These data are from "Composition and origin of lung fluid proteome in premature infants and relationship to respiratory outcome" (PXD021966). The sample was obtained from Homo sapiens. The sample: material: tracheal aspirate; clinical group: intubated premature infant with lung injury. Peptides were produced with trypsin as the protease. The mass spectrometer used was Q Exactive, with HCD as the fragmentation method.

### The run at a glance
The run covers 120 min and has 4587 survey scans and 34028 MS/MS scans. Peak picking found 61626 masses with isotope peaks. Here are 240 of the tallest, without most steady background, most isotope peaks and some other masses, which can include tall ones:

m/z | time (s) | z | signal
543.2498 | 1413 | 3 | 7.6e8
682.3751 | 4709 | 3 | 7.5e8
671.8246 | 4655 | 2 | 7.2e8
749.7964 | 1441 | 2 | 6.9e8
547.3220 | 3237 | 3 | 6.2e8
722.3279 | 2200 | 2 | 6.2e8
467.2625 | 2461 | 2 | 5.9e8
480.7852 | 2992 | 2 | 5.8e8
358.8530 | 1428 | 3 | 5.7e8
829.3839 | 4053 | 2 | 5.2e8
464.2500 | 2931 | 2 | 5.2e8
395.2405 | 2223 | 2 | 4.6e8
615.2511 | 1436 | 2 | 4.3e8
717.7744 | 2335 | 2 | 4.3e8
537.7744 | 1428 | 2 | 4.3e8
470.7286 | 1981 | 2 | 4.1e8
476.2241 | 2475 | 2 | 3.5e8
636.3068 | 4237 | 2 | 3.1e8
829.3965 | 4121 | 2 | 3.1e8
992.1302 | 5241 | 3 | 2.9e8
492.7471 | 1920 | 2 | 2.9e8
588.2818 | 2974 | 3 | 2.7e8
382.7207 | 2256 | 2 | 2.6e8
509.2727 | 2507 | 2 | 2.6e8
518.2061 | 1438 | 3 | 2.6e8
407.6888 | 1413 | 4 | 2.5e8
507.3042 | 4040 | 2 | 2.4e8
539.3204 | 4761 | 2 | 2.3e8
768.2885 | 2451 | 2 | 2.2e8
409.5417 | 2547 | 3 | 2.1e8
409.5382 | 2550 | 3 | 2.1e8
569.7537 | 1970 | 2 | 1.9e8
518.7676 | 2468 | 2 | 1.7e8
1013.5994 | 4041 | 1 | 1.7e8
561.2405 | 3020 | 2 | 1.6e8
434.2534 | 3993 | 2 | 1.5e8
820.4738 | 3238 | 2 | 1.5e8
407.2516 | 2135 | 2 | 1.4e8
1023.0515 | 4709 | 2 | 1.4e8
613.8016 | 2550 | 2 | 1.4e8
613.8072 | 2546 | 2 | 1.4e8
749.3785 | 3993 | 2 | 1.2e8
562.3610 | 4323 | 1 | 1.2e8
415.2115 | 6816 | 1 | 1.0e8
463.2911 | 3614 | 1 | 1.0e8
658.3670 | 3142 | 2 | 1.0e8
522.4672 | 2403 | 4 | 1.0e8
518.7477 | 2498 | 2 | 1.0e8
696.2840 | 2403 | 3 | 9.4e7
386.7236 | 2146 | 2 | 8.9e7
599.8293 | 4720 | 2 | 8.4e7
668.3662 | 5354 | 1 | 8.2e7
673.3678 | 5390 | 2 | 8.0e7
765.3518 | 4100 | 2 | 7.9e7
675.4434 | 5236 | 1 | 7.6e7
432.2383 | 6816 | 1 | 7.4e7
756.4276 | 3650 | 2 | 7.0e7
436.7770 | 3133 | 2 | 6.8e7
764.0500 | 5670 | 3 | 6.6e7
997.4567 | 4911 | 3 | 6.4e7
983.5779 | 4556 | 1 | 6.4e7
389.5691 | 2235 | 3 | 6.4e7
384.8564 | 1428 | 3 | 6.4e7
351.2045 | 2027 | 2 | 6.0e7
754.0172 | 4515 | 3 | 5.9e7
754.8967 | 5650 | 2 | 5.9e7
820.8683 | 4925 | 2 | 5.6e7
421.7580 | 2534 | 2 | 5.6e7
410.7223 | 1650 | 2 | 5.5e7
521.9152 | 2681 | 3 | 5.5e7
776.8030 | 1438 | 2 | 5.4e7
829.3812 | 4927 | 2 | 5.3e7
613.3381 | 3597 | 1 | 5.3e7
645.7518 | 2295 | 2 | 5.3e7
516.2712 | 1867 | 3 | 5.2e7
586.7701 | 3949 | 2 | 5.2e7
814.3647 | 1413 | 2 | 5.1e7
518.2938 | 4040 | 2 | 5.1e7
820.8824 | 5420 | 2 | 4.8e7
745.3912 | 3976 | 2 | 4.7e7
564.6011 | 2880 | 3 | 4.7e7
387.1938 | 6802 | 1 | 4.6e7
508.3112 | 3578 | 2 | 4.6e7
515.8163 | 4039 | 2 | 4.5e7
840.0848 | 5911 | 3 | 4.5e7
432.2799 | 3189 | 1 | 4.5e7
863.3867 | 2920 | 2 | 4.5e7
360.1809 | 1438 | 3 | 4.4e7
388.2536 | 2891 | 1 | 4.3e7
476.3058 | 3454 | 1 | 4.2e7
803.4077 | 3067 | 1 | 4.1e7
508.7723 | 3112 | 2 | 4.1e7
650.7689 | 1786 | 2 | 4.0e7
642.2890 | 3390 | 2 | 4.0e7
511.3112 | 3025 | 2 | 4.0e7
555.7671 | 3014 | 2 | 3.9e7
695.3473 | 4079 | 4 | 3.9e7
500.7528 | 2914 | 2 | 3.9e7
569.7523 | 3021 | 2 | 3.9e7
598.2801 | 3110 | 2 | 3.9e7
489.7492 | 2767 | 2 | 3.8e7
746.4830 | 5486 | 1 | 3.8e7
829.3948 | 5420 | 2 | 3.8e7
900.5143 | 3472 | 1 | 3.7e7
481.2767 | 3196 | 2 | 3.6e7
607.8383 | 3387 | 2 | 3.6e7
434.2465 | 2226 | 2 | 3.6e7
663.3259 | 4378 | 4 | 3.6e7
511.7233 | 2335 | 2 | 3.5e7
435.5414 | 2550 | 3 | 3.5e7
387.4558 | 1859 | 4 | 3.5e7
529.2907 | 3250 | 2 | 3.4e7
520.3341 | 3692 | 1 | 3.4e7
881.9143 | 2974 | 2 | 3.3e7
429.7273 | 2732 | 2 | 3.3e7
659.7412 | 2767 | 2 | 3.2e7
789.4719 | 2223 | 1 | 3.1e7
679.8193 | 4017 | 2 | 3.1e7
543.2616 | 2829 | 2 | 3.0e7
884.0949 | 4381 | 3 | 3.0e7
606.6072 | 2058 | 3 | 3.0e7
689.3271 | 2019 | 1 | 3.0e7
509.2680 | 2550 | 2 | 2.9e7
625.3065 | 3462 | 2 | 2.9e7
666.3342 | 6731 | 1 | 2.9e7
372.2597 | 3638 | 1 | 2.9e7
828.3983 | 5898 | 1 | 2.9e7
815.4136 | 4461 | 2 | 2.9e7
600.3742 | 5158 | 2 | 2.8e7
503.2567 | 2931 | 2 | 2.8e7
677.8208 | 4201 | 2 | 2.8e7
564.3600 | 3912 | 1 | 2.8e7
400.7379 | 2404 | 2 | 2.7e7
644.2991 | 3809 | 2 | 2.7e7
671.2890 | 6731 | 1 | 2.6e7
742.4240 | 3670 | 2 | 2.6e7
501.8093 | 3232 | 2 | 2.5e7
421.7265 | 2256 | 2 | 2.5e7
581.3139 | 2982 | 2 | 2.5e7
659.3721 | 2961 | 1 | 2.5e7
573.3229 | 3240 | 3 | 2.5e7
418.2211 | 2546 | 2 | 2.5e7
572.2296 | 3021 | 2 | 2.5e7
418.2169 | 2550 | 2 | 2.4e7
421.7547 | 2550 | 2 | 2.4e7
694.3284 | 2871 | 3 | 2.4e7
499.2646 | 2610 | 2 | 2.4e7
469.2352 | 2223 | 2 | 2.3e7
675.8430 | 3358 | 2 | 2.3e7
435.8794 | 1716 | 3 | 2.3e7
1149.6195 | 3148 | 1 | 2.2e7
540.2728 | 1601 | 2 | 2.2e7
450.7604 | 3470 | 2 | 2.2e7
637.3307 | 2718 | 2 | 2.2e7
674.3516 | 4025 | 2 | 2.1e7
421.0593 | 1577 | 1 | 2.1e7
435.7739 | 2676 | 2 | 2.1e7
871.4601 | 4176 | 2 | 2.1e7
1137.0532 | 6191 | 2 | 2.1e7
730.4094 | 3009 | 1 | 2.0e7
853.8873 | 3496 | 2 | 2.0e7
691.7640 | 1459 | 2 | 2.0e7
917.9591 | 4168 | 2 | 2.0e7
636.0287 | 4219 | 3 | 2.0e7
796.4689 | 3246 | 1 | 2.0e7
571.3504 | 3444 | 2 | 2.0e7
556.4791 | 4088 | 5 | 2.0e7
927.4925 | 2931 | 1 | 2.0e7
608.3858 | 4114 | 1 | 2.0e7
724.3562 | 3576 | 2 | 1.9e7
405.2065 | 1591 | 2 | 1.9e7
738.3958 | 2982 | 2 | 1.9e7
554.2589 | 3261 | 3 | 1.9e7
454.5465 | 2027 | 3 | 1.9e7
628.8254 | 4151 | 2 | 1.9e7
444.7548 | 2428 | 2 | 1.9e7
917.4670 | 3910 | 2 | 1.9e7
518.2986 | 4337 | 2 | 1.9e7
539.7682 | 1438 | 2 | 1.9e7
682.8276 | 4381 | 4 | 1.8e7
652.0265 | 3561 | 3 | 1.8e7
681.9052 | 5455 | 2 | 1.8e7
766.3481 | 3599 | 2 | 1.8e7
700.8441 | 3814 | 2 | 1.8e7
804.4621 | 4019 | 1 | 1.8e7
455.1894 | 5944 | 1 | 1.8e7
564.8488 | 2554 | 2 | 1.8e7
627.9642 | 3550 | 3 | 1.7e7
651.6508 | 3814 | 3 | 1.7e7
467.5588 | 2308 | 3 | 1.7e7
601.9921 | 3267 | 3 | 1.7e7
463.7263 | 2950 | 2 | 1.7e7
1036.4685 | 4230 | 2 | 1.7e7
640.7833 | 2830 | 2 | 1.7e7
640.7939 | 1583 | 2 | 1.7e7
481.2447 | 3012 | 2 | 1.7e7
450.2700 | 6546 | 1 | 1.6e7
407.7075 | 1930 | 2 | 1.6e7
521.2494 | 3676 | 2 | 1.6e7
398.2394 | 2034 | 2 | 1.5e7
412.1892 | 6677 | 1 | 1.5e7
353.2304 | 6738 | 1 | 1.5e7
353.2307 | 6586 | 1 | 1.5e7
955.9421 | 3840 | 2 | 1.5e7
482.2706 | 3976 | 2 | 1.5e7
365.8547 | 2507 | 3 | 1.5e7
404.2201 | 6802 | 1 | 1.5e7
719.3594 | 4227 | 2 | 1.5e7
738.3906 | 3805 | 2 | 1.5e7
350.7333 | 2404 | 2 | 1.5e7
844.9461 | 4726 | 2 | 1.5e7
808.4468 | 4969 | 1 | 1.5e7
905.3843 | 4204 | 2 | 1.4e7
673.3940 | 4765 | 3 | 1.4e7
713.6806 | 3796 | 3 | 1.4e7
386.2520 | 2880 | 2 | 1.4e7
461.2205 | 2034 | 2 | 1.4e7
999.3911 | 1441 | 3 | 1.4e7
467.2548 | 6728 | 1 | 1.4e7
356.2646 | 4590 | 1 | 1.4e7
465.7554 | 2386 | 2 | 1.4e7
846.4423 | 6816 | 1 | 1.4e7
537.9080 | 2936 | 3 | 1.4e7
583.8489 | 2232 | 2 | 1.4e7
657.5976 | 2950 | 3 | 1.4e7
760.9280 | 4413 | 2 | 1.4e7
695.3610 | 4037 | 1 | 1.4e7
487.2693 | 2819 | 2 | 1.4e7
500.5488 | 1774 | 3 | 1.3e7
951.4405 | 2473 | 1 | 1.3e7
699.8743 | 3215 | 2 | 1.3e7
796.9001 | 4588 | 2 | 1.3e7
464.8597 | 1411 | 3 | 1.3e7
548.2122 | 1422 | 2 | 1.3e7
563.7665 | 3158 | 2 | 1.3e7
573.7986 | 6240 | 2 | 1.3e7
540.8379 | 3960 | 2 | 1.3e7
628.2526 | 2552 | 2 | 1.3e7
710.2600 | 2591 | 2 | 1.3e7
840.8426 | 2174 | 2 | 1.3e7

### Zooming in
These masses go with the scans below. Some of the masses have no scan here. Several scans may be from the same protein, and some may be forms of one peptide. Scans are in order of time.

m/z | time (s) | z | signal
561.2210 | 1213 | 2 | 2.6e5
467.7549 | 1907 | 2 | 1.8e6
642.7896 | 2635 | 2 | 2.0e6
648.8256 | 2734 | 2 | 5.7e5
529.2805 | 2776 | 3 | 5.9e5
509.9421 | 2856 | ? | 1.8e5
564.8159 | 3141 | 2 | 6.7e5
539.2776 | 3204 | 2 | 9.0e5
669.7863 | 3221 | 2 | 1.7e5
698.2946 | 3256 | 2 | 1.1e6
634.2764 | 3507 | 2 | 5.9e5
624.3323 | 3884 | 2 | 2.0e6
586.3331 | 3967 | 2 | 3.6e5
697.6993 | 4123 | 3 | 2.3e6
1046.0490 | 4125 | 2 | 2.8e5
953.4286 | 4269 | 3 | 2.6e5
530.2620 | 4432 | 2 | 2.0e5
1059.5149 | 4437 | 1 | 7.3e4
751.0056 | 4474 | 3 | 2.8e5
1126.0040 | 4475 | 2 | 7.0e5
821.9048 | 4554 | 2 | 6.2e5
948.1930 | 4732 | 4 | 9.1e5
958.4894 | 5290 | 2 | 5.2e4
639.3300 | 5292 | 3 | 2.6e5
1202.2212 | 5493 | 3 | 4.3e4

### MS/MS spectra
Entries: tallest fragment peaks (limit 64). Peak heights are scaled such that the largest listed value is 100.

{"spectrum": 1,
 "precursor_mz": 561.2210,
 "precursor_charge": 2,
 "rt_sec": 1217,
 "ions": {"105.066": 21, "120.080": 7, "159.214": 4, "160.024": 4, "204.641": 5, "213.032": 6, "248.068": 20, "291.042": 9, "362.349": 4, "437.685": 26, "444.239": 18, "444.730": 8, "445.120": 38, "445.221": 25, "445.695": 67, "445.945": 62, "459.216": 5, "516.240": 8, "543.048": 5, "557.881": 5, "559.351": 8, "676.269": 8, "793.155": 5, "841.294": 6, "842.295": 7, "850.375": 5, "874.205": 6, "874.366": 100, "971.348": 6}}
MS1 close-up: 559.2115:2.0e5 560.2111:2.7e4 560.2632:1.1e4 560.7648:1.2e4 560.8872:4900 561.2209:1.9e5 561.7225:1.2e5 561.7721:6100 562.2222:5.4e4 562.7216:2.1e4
Best candidate: SC[Carbamidomethyl]PTC[Carbamidomethyl]PEDR (60%)
Protein: IgGFc-binding protein (FCGBP, Q9Y6R7), if the peptide is right
Fragment annotation: 248.068 (b2), 437.685 (y7^2+), 516.240 (y4), 676.269 (y5), 874.366 (y7)

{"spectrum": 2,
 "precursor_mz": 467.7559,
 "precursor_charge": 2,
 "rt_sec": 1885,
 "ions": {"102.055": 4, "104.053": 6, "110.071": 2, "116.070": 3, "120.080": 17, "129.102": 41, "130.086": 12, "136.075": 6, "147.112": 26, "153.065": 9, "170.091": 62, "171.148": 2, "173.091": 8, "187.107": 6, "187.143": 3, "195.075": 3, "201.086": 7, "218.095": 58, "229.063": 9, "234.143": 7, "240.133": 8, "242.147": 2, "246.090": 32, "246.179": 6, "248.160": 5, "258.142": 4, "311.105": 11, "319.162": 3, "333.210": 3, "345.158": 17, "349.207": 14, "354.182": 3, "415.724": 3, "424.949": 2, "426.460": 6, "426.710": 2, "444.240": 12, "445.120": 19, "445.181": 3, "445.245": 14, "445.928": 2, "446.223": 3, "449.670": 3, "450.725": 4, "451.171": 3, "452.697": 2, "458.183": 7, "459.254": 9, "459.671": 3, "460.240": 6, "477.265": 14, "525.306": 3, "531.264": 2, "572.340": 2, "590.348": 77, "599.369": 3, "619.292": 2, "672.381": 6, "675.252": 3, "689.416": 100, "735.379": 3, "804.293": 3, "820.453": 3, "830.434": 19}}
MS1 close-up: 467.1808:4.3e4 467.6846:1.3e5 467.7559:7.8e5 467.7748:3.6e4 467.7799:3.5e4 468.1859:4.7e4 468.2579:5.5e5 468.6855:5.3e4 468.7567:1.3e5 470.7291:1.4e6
Best candidate: NMVLQTTK (99%)
Protein: IgGFc-binding protein (FCGBP, Q9Y6R7)
Fragment annotation: 104.053 (imm. M), 129.102 (y1-H2O), 130.086 (y1-NH3), 147.112 (y1), 218.095 (a2), 229.063 (b2-NH3), 242.147 (internal-LQ), 246.090 (b2), 248.160 (y2), 345.158 (b3), 349.207 (y3), 459.254 (y4-H2O), 460.240 (y4-NH3), 477.265 (y4), 572.340 (y5-H2O), 590.348 (y5), 689.416 (y6), 820.453 (y7)

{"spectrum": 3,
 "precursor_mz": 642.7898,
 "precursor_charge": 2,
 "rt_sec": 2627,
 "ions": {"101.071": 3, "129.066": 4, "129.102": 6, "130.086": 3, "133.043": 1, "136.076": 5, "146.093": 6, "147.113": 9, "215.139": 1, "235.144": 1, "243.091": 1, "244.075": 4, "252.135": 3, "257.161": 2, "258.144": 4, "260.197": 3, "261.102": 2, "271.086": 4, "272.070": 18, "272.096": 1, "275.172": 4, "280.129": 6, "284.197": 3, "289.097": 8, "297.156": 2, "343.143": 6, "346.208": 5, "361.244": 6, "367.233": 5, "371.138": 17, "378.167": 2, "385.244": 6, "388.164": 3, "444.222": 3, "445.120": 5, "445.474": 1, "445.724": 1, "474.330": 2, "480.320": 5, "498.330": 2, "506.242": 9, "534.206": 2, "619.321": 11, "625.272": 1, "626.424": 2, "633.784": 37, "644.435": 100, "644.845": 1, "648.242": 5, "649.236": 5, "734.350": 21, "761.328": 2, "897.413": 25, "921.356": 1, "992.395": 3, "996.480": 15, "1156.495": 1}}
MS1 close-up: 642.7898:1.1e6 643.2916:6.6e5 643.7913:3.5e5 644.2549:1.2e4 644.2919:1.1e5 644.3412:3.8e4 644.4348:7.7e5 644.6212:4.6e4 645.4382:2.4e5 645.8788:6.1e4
Best candidate: QC[Carbamidomethyl]VYDLC[Carbamidomethyl]AQK (99%)
Protein: IgGFc-binding protein (FCGBP, Q9Y6R7)
Fragment annotation: 101.071 (a1), 129.102 (y1-H2O), 130.086 (y1-NH3), 133.043 (imm. C(cam)), 136.076 (imm. Y), 147.113 (y1), 257.161 (y2-H2O), 258.144 (y2-NH3), 261.102 (a2), 271.086 (b2-H2O), 272.070 (b2-NH3), 275.172 (y2), 289.097 (b2), 346.208 (y3), 371.138 (b3-NH3), 378.167 (internal-VYD), 388.164 (b3), 506.242 (y4), 534.206 (b4-NH3), 619.321 (y5), 633.784 (parent-H2O^2+), 648.242 (b5-H2O), 734.350 (y6), 761.328 (b6-H2O), 897.413 (y7), 921.356 (b7-H2O), 992.395 (b8-H2O), 996.480 (y8)

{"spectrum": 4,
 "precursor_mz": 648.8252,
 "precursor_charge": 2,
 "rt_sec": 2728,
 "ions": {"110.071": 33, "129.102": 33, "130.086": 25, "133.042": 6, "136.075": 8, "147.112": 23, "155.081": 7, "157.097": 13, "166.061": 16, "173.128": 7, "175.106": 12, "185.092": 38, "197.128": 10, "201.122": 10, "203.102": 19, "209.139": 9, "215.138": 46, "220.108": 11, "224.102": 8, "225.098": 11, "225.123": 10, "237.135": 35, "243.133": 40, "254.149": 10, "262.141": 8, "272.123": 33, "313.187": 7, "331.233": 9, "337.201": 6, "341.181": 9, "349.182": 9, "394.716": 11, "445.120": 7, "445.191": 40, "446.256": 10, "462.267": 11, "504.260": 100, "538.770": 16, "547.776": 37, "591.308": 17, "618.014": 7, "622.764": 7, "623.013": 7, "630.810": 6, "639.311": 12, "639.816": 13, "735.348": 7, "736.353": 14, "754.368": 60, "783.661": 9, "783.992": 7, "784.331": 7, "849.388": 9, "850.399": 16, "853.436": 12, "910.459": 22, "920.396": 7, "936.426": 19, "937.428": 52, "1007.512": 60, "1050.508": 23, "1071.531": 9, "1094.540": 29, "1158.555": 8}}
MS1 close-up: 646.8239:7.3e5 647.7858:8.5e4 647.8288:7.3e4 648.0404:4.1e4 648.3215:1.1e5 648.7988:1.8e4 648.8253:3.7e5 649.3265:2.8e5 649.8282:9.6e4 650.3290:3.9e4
Best candidate: TTSPGVYELSSR (99%)
Protein: IgGFc-binding protein (FCGBP, Q9Y6R7)
Fragment annotation: 129.102 (internal-GV-CO), 136.075 (imm. Y), 155.081 (internal-PG), 157.097 (internal-GV), 173.128 (internal-LS-CO), 175.106 (a2), 185.092 (b2-H2O), 201.122 (internal-LS), 203.102 (b2), 215.138 (internal-EL-CO), 225.123 (internal-EL-H2O), 243.133 (internal-EL), 254.149 (internal-PGV), 262.141 (a3), 272.123 (b3-H2O), 341.181 (internal-SPGV), 349.182 (y3), 462.267 (y4), 504.260 (y9^2+), 538.770 (y10-H2O^2+), 547.776 (y10^2+), 591.308 (y5), 639.816 (parent-H2O^2+), 736.353 (y6-H2O), 754.368 (y6), 853.436 (y7), 910.459 (y8), 1007.512 (y9), 1094.540 (y10)

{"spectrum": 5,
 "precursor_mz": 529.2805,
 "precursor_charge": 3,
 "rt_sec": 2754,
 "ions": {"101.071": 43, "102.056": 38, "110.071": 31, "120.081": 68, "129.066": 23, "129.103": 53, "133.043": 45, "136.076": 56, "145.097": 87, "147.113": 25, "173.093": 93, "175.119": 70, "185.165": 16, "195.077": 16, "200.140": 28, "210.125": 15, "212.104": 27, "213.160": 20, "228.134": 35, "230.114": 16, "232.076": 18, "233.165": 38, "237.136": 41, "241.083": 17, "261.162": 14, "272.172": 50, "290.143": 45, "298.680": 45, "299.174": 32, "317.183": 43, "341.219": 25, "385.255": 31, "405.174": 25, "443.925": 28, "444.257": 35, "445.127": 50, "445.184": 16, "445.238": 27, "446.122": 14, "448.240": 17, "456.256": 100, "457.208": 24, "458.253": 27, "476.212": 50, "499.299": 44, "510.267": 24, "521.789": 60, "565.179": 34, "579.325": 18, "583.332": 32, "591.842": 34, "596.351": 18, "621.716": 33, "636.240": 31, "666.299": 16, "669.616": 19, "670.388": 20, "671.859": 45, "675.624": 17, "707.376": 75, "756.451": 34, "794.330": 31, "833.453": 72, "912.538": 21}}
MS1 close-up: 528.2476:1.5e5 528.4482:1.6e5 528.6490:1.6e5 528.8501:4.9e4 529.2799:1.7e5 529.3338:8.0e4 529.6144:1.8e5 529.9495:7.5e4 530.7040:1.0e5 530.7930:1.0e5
Best candidate: TAAC[Carbamidomethyl]QAAGVAVKPWR (99%)
Protein: IgGFc-binding protein (FCGBP, Q9Y6R7)
Fragment annotation: 101.071 (imm. Q), 133.043 (imm. C(cam)), 145.097 (a2), 173.093 (b2), 175.119 (y1), 228.134 (internal-AGV), 299.174 (internal-AAGV), 448.240 (y12^3+), 458.253 (y3), 583.332 (y11-NH3^2+), 591.842 (y11^2+), 671.859 (y12^2+), 707.376 (y13^2+), 756.451 (y6), 912.538 (y8)

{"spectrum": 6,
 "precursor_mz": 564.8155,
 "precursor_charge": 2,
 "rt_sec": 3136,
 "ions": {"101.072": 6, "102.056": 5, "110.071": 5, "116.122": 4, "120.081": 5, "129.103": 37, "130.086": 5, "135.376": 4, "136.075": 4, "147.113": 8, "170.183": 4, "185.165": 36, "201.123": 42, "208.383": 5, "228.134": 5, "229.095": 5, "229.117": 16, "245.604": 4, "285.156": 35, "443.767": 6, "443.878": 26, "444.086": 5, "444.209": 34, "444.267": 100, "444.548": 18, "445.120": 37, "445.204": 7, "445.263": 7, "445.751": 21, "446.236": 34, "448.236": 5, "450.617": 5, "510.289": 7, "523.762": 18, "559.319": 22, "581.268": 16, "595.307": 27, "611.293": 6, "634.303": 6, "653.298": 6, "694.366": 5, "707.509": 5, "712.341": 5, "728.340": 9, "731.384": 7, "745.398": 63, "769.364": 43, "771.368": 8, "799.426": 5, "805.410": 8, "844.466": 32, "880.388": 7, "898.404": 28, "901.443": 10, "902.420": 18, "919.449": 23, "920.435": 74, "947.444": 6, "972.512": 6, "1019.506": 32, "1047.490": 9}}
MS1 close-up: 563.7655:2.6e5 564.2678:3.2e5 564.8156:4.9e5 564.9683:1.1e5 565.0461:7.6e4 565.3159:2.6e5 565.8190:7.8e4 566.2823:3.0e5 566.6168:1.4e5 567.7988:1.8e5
Best candidate: GVQVWLGANGK (99%)
Protein: IgGFc-binding protein (FCGBP, Q9Y6R7)
Fragment annotation: 101.072 (imm. Q), 129.103 (a2), 130.086 (y1-NH3), 147.113 (y1), 285.156 (b3), 446.236 (y5), 559.319 (y6), 745.398 (y7), 844.466 (y8)

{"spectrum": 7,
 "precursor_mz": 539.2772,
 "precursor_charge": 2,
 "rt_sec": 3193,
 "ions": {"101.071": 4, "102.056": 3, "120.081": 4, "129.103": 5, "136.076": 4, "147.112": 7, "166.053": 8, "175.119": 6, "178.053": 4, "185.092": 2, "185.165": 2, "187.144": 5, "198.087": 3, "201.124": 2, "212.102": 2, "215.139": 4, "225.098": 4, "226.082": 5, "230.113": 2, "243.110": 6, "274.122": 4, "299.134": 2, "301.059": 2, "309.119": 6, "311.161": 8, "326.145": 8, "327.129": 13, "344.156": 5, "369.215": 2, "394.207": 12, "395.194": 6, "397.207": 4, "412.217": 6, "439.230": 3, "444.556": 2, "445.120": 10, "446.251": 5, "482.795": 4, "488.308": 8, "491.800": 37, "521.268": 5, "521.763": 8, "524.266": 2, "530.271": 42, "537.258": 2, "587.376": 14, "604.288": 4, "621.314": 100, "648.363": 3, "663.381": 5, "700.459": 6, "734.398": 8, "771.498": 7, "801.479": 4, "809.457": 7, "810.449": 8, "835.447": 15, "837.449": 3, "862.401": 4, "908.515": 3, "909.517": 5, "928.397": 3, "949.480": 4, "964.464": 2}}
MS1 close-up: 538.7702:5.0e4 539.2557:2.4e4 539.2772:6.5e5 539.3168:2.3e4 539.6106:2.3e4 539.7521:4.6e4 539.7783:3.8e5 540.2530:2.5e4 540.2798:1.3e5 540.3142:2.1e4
Best candidate: QNTIPWYR (99%)
Protein: IgGFc-binding protein (FCGBP, Q9Y6R7)
Fragment annotation: 101.071 (a1), 136.076 (imm. Y), 175.119 (y1), 187.144 (internal-TI-CO), 215.139 (internal-TI), 225.098 (b2-H2O), 226.082 (b2-NH3), 243.110 (b2), 311.161 (y4^2+), 326.145 (b3-H2O), 327.129 (b3-NH3), 344.156 (b3), 439.230 (b4-H2O), 524.266 (y3), 530.271 (parent-H2O^2+), 604.288 (y4-NH3), 621.314 (y4), 734.398 (y5), 835.447 (y6)

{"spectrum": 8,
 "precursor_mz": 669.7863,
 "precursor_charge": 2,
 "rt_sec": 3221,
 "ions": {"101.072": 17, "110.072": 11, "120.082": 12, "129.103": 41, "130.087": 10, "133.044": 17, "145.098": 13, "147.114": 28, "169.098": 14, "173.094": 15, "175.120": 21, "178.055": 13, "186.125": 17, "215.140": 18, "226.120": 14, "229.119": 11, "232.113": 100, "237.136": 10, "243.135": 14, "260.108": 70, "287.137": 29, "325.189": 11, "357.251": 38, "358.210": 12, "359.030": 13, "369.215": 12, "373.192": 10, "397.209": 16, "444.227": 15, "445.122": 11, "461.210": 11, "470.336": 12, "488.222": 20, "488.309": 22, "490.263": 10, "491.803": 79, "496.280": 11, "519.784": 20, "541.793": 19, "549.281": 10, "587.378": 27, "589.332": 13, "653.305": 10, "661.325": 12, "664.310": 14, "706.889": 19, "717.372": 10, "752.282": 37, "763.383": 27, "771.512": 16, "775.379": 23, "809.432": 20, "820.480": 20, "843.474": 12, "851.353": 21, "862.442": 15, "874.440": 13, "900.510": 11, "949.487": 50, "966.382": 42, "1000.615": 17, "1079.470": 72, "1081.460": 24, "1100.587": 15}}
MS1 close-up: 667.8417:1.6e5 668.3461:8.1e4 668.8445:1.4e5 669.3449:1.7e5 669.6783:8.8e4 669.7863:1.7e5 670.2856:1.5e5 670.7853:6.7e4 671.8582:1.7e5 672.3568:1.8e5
Best candidate: C[Carbamidomethyl]VLDVC[Carbamidomethyl]MGGGDR (99%)
Protein: IgGFc-binding protein (FCGBP, Q9Y6R7)
Fragment annotation: 133.044 (a1), 175.120 (y1), 232.113 (a2), 260.108 (b2), 373.192 (b3), 461.210 (y5), 488.222 (b4), 752.282 (y7), 851.353 (y8), 966.382 (y9), 1079.470 (y10)

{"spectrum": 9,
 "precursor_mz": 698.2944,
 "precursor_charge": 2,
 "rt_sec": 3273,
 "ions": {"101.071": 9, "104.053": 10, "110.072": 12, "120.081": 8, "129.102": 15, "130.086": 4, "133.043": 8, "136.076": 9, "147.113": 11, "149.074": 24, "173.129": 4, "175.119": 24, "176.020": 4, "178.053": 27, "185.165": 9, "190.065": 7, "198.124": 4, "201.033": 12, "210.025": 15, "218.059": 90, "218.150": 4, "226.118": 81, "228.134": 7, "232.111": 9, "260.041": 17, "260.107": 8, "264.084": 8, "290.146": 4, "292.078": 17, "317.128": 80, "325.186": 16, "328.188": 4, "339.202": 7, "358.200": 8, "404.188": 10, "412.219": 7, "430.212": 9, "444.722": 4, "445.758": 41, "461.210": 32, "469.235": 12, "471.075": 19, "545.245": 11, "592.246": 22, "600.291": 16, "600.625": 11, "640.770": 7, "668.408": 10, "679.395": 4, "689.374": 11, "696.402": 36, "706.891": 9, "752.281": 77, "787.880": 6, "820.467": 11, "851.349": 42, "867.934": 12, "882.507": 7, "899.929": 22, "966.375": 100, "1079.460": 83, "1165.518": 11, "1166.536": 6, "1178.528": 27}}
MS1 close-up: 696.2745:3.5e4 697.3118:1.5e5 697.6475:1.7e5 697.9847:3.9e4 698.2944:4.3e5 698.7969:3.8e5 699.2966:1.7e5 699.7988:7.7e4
Against scan 8, this peptide measures about 57.02 Da heavier. The peaks in common include that scan's y1, y5, y7, y8, y9 and y10. Shifted by that mass: that scan's b2 to 317.128 (b3 here), b3 to 430.212 (b4 here).
Best candidate: GC[Carbamidomethyl]VLDVC[Carbamidomethyl]MGGGDR (99%)
Protein: IgGFc-binding protein (FCGBP, Q9Y6R7)
Fragment annotation: 104.053 (imm. M), 133.043 (imm. C(cam)), 175.119 (y1), 190.065 (a2), 218.059 (b2), 232.111 (internal-C[Carbamidomethyl]V-CO), 260.107 (internal-C[Carbamidomethyl]V), 264.084 (internal-C[Carbamidomethyl]M-CO), 290.146 (y2), 292.078 (internal-C[Carbamidomethyl]M), 317.128 (b3), 328.188 (internal-VLD), 404.188 (y4), 430.212 (b4), 461.210 (y5), 592.246 (y6), 752.281 (y7), 851.349 (y8), 966.375 (y9), 1079.460 (y10), 1178.528 (y11)

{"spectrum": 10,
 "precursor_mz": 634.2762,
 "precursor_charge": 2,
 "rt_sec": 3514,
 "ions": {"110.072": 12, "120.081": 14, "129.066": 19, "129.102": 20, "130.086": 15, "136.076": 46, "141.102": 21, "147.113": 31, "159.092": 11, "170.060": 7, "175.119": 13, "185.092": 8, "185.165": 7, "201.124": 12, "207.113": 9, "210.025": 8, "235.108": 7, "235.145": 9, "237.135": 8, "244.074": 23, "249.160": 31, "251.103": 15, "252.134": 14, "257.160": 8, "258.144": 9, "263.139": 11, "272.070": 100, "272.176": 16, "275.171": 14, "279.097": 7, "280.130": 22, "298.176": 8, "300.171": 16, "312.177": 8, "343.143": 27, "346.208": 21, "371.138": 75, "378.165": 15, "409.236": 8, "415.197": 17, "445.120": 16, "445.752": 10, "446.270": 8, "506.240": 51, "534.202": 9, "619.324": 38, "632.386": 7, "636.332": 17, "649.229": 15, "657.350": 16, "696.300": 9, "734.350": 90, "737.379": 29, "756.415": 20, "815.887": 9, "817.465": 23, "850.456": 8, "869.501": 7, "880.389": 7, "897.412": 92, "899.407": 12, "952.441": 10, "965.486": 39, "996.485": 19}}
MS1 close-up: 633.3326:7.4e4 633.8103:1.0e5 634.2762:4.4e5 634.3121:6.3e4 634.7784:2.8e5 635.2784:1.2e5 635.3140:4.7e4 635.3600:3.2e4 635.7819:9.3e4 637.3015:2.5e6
Relative to scan 3, this peptide measures about 17.03 Da lighter. The peaks in common include that scan's y1, y2, y3, y4, y5, y6, y7 and y8. Moved by the same mass: that scan's b2 to 272.070, b3 to 371.138.
Best candidate: [Gln->pyro-Glu]-QC[Carbamidomethyl]VYDLC[Carbamidomethyl]AQK (99%)
Protein: IgGFc-binding protein (FCGBP, Q9Y6R7)
Fragment annotation: 129.102 (y1-H2O), 130.086 (y1-NH3), 136.076 (imm. Y), 147.113 (y1), 235.145 (internal-VY-CO), 244.074 (a2), 251.103 (internal-YD-CO), 257.160 (y2-H2O), 258.144 (y2-NH3), 263.139 (internal-VY), 272.070 (b2), 275.171 (y2), 279.097 (internal-YD), 343.143 (a3), 346.208 (y3), 371.138 (b3), 378.165 (internal-VYD), 506.240 (y4), 534.202 (b4), 619.324 (y5), 649.229 (b5), 734.350 (y6), 880.389 (y7-NH3), 897.412 (y7), 996.485 (y8)

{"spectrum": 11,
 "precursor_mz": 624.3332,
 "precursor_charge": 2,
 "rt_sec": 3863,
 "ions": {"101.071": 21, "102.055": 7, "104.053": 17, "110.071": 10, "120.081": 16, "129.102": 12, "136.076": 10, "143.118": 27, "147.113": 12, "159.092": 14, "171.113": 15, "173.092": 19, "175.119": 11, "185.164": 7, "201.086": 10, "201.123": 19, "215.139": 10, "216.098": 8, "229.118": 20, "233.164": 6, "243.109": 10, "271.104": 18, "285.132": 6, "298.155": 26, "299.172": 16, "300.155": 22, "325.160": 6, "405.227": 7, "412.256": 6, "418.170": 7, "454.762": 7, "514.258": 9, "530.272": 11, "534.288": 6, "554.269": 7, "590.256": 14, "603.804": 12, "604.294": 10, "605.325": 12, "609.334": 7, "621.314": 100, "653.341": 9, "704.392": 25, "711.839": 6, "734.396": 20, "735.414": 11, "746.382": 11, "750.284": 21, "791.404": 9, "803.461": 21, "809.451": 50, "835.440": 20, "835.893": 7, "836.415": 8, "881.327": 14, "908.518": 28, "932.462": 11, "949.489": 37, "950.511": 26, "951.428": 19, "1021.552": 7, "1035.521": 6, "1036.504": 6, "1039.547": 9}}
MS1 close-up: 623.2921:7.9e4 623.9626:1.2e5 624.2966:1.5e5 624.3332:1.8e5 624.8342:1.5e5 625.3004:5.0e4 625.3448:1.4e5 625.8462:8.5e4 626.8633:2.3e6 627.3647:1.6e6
Compared with scan 7, this peptide measures about 170.11 Da heavier. Recurring here: that scan's y1, y4, y5 and y6. Shifted by that mass: scan 7's b3 to 514.258 (b5 here).
Best candidate: GLQNTIPWYR (99%)
Protein: IgGFc-binding protein (FCGBP, Q9Y6R7)
Fragment annotation: 101.071 (imm. Q), 136.076 (imm. Y), 143.118 (a2), 159.092 (imm. W), 171.113 (b2), 175.119 (y1), 299.172 (b3), 514.258 (b5), 530.272 (y8-H2O^2+), 604.294 (y4-NH3), 609.334 (b6-H2O), 621.314 (y4), 734.396 (y5), 835.440 (y6), 932.462 (y7-NH3), 949.489 (y7)

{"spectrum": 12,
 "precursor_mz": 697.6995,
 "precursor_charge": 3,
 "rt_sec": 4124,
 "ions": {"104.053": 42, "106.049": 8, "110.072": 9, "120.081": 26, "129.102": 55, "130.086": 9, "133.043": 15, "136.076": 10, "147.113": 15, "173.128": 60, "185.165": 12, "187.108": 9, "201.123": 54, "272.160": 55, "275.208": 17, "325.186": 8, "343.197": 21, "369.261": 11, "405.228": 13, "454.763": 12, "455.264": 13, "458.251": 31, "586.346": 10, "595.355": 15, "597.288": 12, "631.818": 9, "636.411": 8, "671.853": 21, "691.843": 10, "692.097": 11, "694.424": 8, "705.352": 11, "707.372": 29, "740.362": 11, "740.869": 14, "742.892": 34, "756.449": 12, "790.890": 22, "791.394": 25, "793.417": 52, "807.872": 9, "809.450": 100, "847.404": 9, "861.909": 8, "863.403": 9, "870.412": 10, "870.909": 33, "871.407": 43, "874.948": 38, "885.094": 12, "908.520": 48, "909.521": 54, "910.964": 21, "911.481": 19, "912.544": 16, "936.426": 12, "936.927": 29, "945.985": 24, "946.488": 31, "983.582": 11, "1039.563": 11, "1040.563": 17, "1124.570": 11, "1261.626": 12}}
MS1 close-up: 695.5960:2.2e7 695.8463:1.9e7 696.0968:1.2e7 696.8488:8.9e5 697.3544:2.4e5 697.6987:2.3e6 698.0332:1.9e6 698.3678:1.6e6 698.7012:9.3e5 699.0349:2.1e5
Compared with scan 5, the neutral mass is about 505.26 Da heavier. Shared peaks include scan 5's y3, y6, y8, y12^2+ and y13^2+.
Best candidate: SLAAYTAAC[Carbamidomethyl]QAAGVAVKPWR (99%)
Protein: IgGFc-binding protein (FCGBP, Q9Y6R7)
Fragment annotation: 133.043 (imm. C(cam)), 136.076 (imm. Y), 173.128 (a2), 201.123 (b2), 272.160 (b3), 325.186 (b4-H2O), 343.197 (b4), 458.251 (y3), 586.346 (y4), 671.853 (y12^2+), 707.372 (y13^2+), 742.892 (y14^2+), 756.449 (y6), 793.417 (y15^2+), 874.948 (y16^2+), 912.544 (y8), 945.985 (y18^2+), 946.488 (y18^2+ 13C), 983.582 (y9)

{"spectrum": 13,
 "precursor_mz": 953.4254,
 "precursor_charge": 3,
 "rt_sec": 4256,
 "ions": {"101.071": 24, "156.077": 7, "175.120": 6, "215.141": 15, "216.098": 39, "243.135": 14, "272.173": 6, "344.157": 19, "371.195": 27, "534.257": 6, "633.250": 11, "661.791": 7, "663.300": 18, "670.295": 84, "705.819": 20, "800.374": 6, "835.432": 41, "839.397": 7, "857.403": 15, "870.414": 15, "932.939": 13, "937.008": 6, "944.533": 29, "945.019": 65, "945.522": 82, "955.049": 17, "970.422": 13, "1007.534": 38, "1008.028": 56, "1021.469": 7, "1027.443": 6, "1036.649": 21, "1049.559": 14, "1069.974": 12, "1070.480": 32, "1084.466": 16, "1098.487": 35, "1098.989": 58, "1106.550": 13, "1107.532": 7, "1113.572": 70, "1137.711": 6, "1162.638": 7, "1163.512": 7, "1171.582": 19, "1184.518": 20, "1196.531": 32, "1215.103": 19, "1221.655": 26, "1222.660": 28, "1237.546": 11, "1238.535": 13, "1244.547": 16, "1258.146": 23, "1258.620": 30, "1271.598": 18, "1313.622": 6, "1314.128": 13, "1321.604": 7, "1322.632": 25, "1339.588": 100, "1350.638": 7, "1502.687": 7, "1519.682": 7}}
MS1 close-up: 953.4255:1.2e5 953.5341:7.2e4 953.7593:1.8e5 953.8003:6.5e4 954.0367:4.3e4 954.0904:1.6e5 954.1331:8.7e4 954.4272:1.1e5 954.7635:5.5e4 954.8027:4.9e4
Best candidate: LEQYEGPGFC[Carbamidomethyl]GPLAPGTGGPFTTC[Carbamidomethyl]HAH (99%)
Protein: IgGFc-binding protein (FCGBP, Q9Y6R7)
Fragment annotation: 101.071 (imm. Q), 156.077 (y1), 215.141 (a2), 216.098 (internal-GTG), 243.135 (b2), 371.195 (b3), 534.257 (b4), 663.300 (b5), 670.295 (y13^2+), 705.819 (y14^2+), 839.397 (y17^2+), 970.422 (y8), 1021.469 (b9), 1027.443 (y9), 1069.974 (y21^2+), 1084.466 (y10), 1098.487 (y22^2+), 1098.989 (y22^2+ 13C), 1238.535 (b11), 1244.547 (y24^2+), 1339.588 (y13), 1502.687 (b14-NH3), 1519.682 (b14)

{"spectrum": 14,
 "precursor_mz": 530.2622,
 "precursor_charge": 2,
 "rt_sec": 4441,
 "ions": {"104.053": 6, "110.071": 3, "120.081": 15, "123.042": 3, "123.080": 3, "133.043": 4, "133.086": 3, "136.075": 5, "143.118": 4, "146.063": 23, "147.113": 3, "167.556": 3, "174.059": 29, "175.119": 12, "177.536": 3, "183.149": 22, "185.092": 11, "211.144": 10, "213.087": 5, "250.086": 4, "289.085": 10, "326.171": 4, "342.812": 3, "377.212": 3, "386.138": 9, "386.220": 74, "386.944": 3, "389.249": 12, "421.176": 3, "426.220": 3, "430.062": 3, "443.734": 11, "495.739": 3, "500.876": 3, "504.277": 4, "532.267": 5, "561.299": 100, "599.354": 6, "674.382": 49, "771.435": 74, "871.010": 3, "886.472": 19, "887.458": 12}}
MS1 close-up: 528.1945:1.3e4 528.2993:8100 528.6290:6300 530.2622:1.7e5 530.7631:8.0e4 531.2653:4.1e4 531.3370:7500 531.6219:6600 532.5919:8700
Best candidate: [Acetyl]-MDPLGDTLR (99%)
Protein: Aldehyde dehydrogenase family 3 member B1 (ALDH3B1, P43353)
Fragment annotation: 104.053 (imm. M), 146.063 (a1), 174.059 (b1), 175.119 (y1), 183.149 (internal-PL-CO), 185.092 (internal-DP-CO), 211.144 (internal-PL), 213.087 (internal-DP), 289.085 (b2), 326.171 (internal-DPL), 377.212 (y7-H2O^2+), 386.138 (b3), 386.220 (y7^2+), 389.249 (y3), 443.734 (y8^2+), 504.277 (y4), 561.299 (y5), 674.382 (y6), 771.435 (y7)

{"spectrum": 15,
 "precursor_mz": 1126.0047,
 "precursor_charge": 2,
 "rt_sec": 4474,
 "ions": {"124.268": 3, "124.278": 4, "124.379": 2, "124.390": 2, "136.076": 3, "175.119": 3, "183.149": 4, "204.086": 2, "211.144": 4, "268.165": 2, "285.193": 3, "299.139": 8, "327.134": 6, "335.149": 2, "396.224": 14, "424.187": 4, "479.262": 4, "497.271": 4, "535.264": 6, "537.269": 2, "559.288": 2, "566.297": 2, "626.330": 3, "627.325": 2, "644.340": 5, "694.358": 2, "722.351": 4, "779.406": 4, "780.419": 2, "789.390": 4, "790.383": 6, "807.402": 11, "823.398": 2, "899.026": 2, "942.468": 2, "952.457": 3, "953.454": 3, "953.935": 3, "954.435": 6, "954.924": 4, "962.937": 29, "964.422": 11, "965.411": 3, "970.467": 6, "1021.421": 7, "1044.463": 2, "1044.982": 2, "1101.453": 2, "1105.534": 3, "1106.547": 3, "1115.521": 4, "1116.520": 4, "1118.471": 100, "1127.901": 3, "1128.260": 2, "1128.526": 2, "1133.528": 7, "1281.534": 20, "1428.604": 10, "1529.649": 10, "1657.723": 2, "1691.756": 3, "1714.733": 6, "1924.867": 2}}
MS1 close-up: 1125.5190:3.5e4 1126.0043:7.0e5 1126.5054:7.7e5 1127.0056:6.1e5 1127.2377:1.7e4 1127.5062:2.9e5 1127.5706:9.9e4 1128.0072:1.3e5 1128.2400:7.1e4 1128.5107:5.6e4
Best candidate: YYPLGQTFYPGPGC[Carbamidomethyl]DSLC[Carbamidomethyl]R (99%)
Protein: IgGFc-binding protein (FCGBP, Q9Y6R7)
Fragment annotation: 136.076 (imm. Y), 175.119 (y1), 183.149 (internal-PL-CO), 211.144 (internal-PL), 268.165 (internal-PLG), 299.139 (a2), 327.134 (b2), 335.149 (y2), 396.224 (internal-PLGQ), 424.187 (b3), 497.271 (internal-PLGQT), 535.264 (y4), 537.269 (b4), 644.340 (internal-PLGQTF), 694.358 (a6), 722.351 (b6), 823.398 (b7), 942.468 (a8), 952.457 (b8-H2O), 953.454 (b8-H2O 13C), 953.935 (y17-H2O^2+), 954.435 (y17-H2O^2+ 13C), 962.937 (y17^2+), 970.467 (b8), 1021.421 (y9), 1044.463 (y18^2+), 1101.453 (y10-NH3), 1105.534 (a9), 1106.547 (a9 13C), 1115.521 (b9-H2O), 1116.520 (b9-H2O 13C), 1118.471 (y10), 1133.528 (b9), 1281.534 (y11), 1428.604 (y12), 1529.649 (y13), 1714.733 (y15), 1924.867 (y17)

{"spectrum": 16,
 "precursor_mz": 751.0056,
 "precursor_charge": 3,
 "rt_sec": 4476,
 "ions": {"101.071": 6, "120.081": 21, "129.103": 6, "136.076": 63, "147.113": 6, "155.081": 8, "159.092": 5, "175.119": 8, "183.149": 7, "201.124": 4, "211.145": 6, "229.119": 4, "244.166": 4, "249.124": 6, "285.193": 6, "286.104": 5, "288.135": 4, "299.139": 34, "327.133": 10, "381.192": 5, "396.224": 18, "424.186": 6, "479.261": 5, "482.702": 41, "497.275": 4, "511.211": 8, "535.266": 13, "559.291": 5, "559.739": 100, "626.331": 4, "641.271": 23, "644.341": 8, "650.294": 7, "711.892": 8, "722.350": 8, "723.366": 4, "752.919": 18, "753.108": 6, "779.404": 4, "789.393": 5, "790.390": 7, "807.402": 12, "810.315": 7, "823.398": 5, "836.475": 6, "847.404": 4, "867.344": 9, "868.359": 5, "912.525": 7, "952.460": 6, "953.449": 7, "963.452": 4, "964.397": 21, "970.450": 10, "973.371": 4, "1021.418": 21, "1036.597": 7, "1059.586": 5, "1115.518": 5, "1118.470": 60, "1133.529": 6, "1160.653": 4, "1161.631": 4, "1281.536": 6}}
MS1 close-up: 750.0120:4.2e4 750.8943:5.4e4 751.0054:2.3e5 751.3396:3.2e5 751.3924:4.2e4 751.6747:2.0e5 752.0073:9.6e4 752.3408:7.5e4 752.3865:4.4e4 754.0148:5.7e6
The same neutral mass as scan 15, at another charge and at about the same time. The peaks in common include that scan's b6, b7, b9, y1, y4, y9, y10 and y11.
Best candidate: YYPLGQTFYPGPGC[Carbamidomethyl]DSLC[Carbamidomethyl]R (99%)
Protein: IgGFc-binding protein (FCGBP, Q9Y6R7)
Fragment annotation: 101.071 (imm. Q), 120.081 (imm. F), 136.076 (imm. Y), 155.081 (internal-PG), 175.119 (y1), 183.149 (internal-PL-CO), 201.124 (internal-SL), 211.145 (internal-PL), 249.124 (internal-TF), 299.139 (a2), 327.133 (b2), 396.224 (internal-PLGQ), 424.186 (b3), 482.702 (y8^2+), 497.275 (internal-PLGQT), 511.211 (y9^2+), 535.266 (y4), 559.739 (y10^2+), 641.271 (y11^2+), 644.341 (internal-PLGQTF), 650.294 (y5), 722.350 (b6), 810.315 (y6), 823.398 (b7), 867.344 (y7), 952.460 (b8-H2O), 964.397 (y8), 1021.418 (y9), 1115.518 (b9-H2O), 1118.470 (y10), 1133.529 (b9), 1281.536 (y11)

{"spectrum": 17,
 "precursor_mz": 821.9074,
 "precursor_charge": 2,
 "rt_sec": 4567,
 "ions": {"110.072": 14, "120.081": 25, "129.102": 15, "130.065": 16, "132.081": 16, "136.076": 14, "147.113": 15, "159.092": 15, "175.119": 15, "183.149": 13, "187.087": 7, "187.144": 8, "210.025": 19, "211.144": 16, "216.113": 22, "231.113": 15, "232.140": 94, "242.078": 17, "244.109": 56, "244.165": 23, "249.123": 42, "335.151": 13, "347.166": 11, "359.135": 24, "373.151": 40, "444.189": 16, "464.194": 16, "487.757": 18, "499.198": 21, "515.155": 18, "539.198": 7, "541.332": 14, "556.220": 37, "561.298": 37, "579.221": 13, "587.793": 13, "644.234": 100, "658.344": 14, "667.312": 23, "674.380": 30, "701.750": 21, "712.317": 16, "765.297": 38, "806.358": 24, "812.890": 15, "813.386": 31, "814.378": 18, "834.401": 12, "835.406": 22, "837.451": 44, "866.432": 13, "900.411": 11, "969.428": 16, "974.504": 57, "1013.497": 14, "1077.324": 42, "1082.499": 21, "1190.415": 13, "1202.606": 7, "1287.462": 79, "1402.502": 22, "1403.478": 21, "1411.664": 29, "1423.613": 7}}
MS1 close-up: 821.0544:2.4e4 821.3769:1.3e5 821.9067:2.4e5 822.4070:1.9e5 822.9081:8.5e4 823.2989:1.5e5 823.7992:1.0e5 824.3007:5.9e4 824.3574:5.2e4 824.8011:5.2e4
Best candidate: C[Pyro-carbamidomethyl]LANGGIHYITLDGR (70%)
Protein: IgGFc-binding protein (FCGBP, Q9Y6R7), if the peptide is right
Fragment annotation: 110.072 (imm. H), 136.076 (imm. Y), 175.119 (y1), 232.140 (y2), 347.166 (y3), 487.757 (y8^2+), 499.198 (b5), 539.198 (b6-NH3), 556.220 (b6), 561.298 (y5), 658.344 (y12^2+), 674.380 (y6), 806.358 (b8), 812.890 (parent-H2O^2+), 813.386 (parent-NH3^2+), 837.451 (y7), 969.428 (b9), 974.504 (y8), 1082.499 (b10), 1411.664 (b13)

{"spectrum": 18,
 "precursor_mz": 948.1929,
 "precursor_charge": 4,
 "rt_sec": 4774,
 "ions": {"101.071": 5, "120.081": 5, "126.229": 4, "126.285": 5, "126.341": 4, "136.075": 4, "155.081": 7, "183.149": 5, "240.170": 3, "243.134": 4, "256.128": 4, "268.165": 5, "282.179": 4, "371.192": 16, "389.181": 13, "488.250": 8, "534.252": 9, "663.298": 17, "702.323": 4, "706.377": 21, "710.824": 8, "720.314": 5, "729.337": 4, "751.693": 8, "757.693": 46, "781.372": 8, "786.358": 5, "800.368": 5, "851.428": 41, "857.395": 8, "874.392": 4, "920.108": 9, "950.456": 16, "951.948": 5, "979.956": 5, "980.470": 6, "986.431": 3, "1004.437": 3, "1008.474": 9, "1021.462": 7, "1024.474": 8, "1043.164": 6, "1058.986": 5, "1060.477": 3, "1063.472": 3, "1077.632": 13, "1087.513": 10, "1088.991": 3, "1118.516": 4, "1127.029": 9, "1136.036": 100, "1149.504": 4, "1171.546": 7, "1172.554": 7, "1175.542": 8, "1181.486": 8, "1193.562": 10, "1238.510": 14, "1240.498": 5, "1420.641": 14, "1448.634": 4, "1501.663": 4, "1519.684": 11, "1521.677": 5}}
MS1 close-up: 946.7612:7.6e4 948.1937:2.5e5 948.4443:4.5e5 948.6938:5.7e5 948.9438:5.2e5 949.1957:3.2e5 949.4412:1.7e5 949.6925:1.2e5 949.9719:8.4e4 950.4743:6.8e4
Against scan 13, this peptide measures about 931.49 Da heavier. Shared peaks include scan 13's b2, b3, b4, b5, b9, b11 and b14. Moved by the same mass, divided by the ion's charge: scan 13's y13^2+ to 1136.036 (y21^2+ here), y14^2+ to 1171.546 (y22^2+ here).
Best candidate: LEQYEGPGFC[Carbamidomethyl]GPLAPGTGGPFTTC[Carbamidomethyl]HAHVPPESFFK (99%)
Protein: IgGFc-binding protein (FCGBP, Q9Y6R7)
Fragment annotation: 101.071 (imm. Q), 120.081 (imm. F), 136.075 (imm. Y), 155.081 (internal-GP), 243.134 (b2), 256.128 (y4-NH3^2+), 268.165 (internal-GPL), 282.179 (internal-PLA), 371.192 (b3), 534.252 (b4), 663.298 (b5), 720.314 (b6), 757.693 (y21^3+), 781.372 (y22^3+), 851.428 (y7), 874.392 (b8), 979.956 (y17^2+), 1004.437 (b9-NH3), 1008.474 (y18^2+), 1021.462 (b9), 1043.164 (y30^3+), 1058.986 (y19^2+), 1087.513 (y20^2+), 1127.029 (y21-H2O^2+), 1136.036 (y21^2+), 1171.546 (y22^2+), 1181.486 (b10), 1238.510 (b11), 1420.641 (b27^2+), 1448.634 (b13), 1501.663 (b14-H2O), 1519.684 (b14)

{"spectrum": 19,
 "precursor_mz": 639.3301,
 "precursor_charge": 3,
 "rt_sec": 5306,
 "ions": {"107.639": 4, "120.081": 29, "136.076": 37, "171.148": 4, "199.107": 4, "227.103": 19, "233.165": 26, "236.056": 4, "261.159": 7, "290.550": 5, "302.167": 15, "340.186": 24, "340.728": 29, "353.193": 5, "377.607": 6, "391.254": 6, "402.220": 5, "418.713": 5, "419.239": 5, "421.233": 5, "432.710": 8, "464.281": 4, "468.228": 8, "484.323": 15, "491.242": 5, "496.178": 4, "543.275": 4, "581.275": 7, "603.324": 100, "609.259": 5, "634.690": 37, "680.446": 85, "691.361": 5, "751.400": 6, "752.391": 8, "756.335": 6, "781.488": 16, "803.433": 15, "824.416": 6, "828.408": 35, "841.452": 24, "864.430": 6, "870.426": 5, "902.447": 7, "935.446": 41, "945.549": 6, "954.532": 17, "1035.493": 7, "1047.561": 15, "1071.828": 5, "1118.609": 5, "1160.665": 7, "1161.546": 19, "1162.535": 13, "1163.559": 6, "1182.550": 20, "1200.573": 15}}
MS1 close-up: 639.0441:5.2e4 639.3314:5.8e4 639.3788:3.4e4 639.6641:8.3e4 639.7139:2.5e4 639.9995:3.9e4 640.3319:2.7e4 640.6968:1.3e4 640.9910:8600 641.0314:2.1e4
Best candidate: LFDGDAHLLMSIPSPFR (90%)
Protein: IgGFc-binding protein (FCGBP, Q9Y6R7)
Fragment annotation: 120.081 (imm. F), 233.165 (a2), 261.159 (b2), 302.167 (y5^2+), 402.220 (y7^2+), 419.239 (y3), 603.324 (y5), 756.335 (b7), 803.433 (y7), 828.408 (y15^2+), 1047.561 (y9), 1160.665 (y10), 1182.550 (b11-H2O), 1200.573 (b11)

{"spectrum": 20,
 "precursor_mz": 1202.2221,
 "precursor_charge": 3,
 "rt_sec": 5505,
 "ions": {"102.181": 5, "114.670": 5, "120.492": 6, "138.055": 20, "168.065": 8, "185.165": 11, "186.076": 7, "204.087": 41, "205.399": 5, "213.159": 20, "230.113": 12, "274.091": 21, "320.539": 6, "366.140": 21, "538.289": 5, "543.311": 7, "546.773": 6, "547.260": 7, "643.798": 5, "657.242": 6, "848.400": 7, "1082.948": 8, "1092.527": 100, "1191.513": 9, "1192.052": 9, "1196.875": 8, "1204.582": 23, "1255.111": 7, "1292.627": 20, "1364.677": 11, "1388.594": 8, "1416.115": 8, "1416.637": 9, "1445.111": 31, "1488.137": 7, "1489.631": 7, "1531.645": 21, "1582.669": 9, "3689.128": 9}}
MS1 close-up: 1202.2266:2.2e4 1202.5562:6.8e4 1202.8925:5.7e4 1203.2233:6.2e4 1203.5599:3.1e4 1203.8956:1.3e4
Best candidate: VLTQTSSGGFC[Carbamidomethyl]GNDGFMHMTLASLPFGGVGASGMGR (60%)
Protein: Aldehyde dehydrogenase family 3 member B1 (ALDH3B1, P43353), if the peptide is right
Fragment annotation: 185.165 (a2), 213.159 (b2), 230.113 (internal-TQ), 543.311 (b5), 546.773 (y12^2+), 848.400 (y10), 1092.527 (y12), 1191.513 (b23-H2O^2+), 1292.627 (y14), 1416.115 (y28^2+), 1488.137 (y30^2+), 1531.645 (y31^2+)

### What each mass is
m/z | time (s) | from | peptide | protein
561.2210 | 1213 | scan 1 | SC[Carbamidomethyl]PTC[Carbamidomethyl]PEDR (uncertain) | FCGBP, if the peptide is right
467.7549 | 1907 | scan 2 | NMVLQTTK | FCGBP
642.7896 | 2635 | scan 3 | QC[Carbamidomethyl]VYDLC[Carbamidomethyl]AQK | FCGBP
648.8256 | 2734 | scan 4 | TTSPGVYELSSR | FCGBP
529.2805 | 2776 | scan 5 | TAAC[Carbamidomethyl]QAAGVAVKPWR | FCGBP
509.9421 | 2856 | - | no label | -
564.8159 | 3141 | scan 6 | GVQVWLGANGK | FCGBP
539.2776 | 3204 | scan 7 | QNTIPWYR | FCGBP
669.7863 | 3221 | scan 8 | C[Carbamidomethyl]VLDVC[Carbamidomethyl]MGGGDR | FCGBP
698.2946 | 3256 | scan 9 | GC[Carbamidomethyl]VLDVC[Carbamidomethyl]MGGGDR | FCGBP
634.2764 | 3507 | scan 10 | [Gln->pyro-Glu]-QC[Carbamidomethyl]VYDLC[Carbamidomethyl]AQK | FCGBP
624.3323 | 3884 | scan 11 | GLQNTIPWYR | FCGBP
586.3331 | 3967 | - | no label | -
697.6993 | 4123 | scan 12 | SLAAYTAAC[Carbamidomethyl]QAAGVAVKPWR | FCGBP
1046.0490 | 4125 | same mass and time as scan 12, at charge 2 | SLAAYTAAC[Carbamidomethyl]QAAGVAVKPWR | FCGBP
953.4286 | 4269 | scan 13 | LEQYEGPGFC[Carbamidomethyl]GPLAPGTGGPFTTC[Carbamidomethyl]HAH | FCGBP
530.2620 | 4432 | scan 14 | [Acetyl]-MDPLGDTLR | ALDH3B1
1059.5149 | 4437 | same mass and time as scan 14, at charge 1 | [Acetyl]-MDPLGDTLR | ALDH3B1
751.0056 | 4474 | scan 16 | YYPLGQTFYPGPGC[Carbamidomethyl]DSLC[Carbamidomethyl]R | FCGBP
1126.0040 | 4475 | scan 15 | YYPLGQTFYPGPGC[Carbamidomethyl]DSLC[Carbamidomethyl]R | FCGBP
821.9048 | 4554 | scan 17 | C[Pyro-carbamidomethyl]LANGGIHYITLDGR (uncertain) | FCGBP, if the peptide is right
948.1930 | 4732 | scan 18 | LEQYEGPGFC[Carbamidomethyl]GPLAPGTGGPFTTC[Carbamidomethyl]HAHVPPESFFK | FCGBP
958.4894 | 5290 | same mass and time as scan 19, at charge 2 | LFDGDAHLLMSIPSPFR | FCGBP
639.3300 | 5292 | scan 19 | LFDGDAHLLMSIPSPFR | FCGBP
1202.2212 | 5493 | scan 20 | VLTQTSSGGFC[Carbamidomethyl]GNDGFMHMTLASLPFGGVGASGMGR (uncertain) | ALDH3B1, if the peptide is right

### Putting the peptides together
- Scans 2, 3, 4, 5, 6, 7, 8, 9, 10, 11, 12, 13, 15, 16, 18 and 19: 14 peptides of IgGFc-binding protein (FCGBP, Q9Y6R7). These scans cover residues 1869-1916, 2398-2416, 4951-4958, 4963-4979, 5075-5084, 5093-5112, 5253-5264, 5267-5276 and 5345-5355 of its 5405 residues. Scans 1 and 17 may belong here too.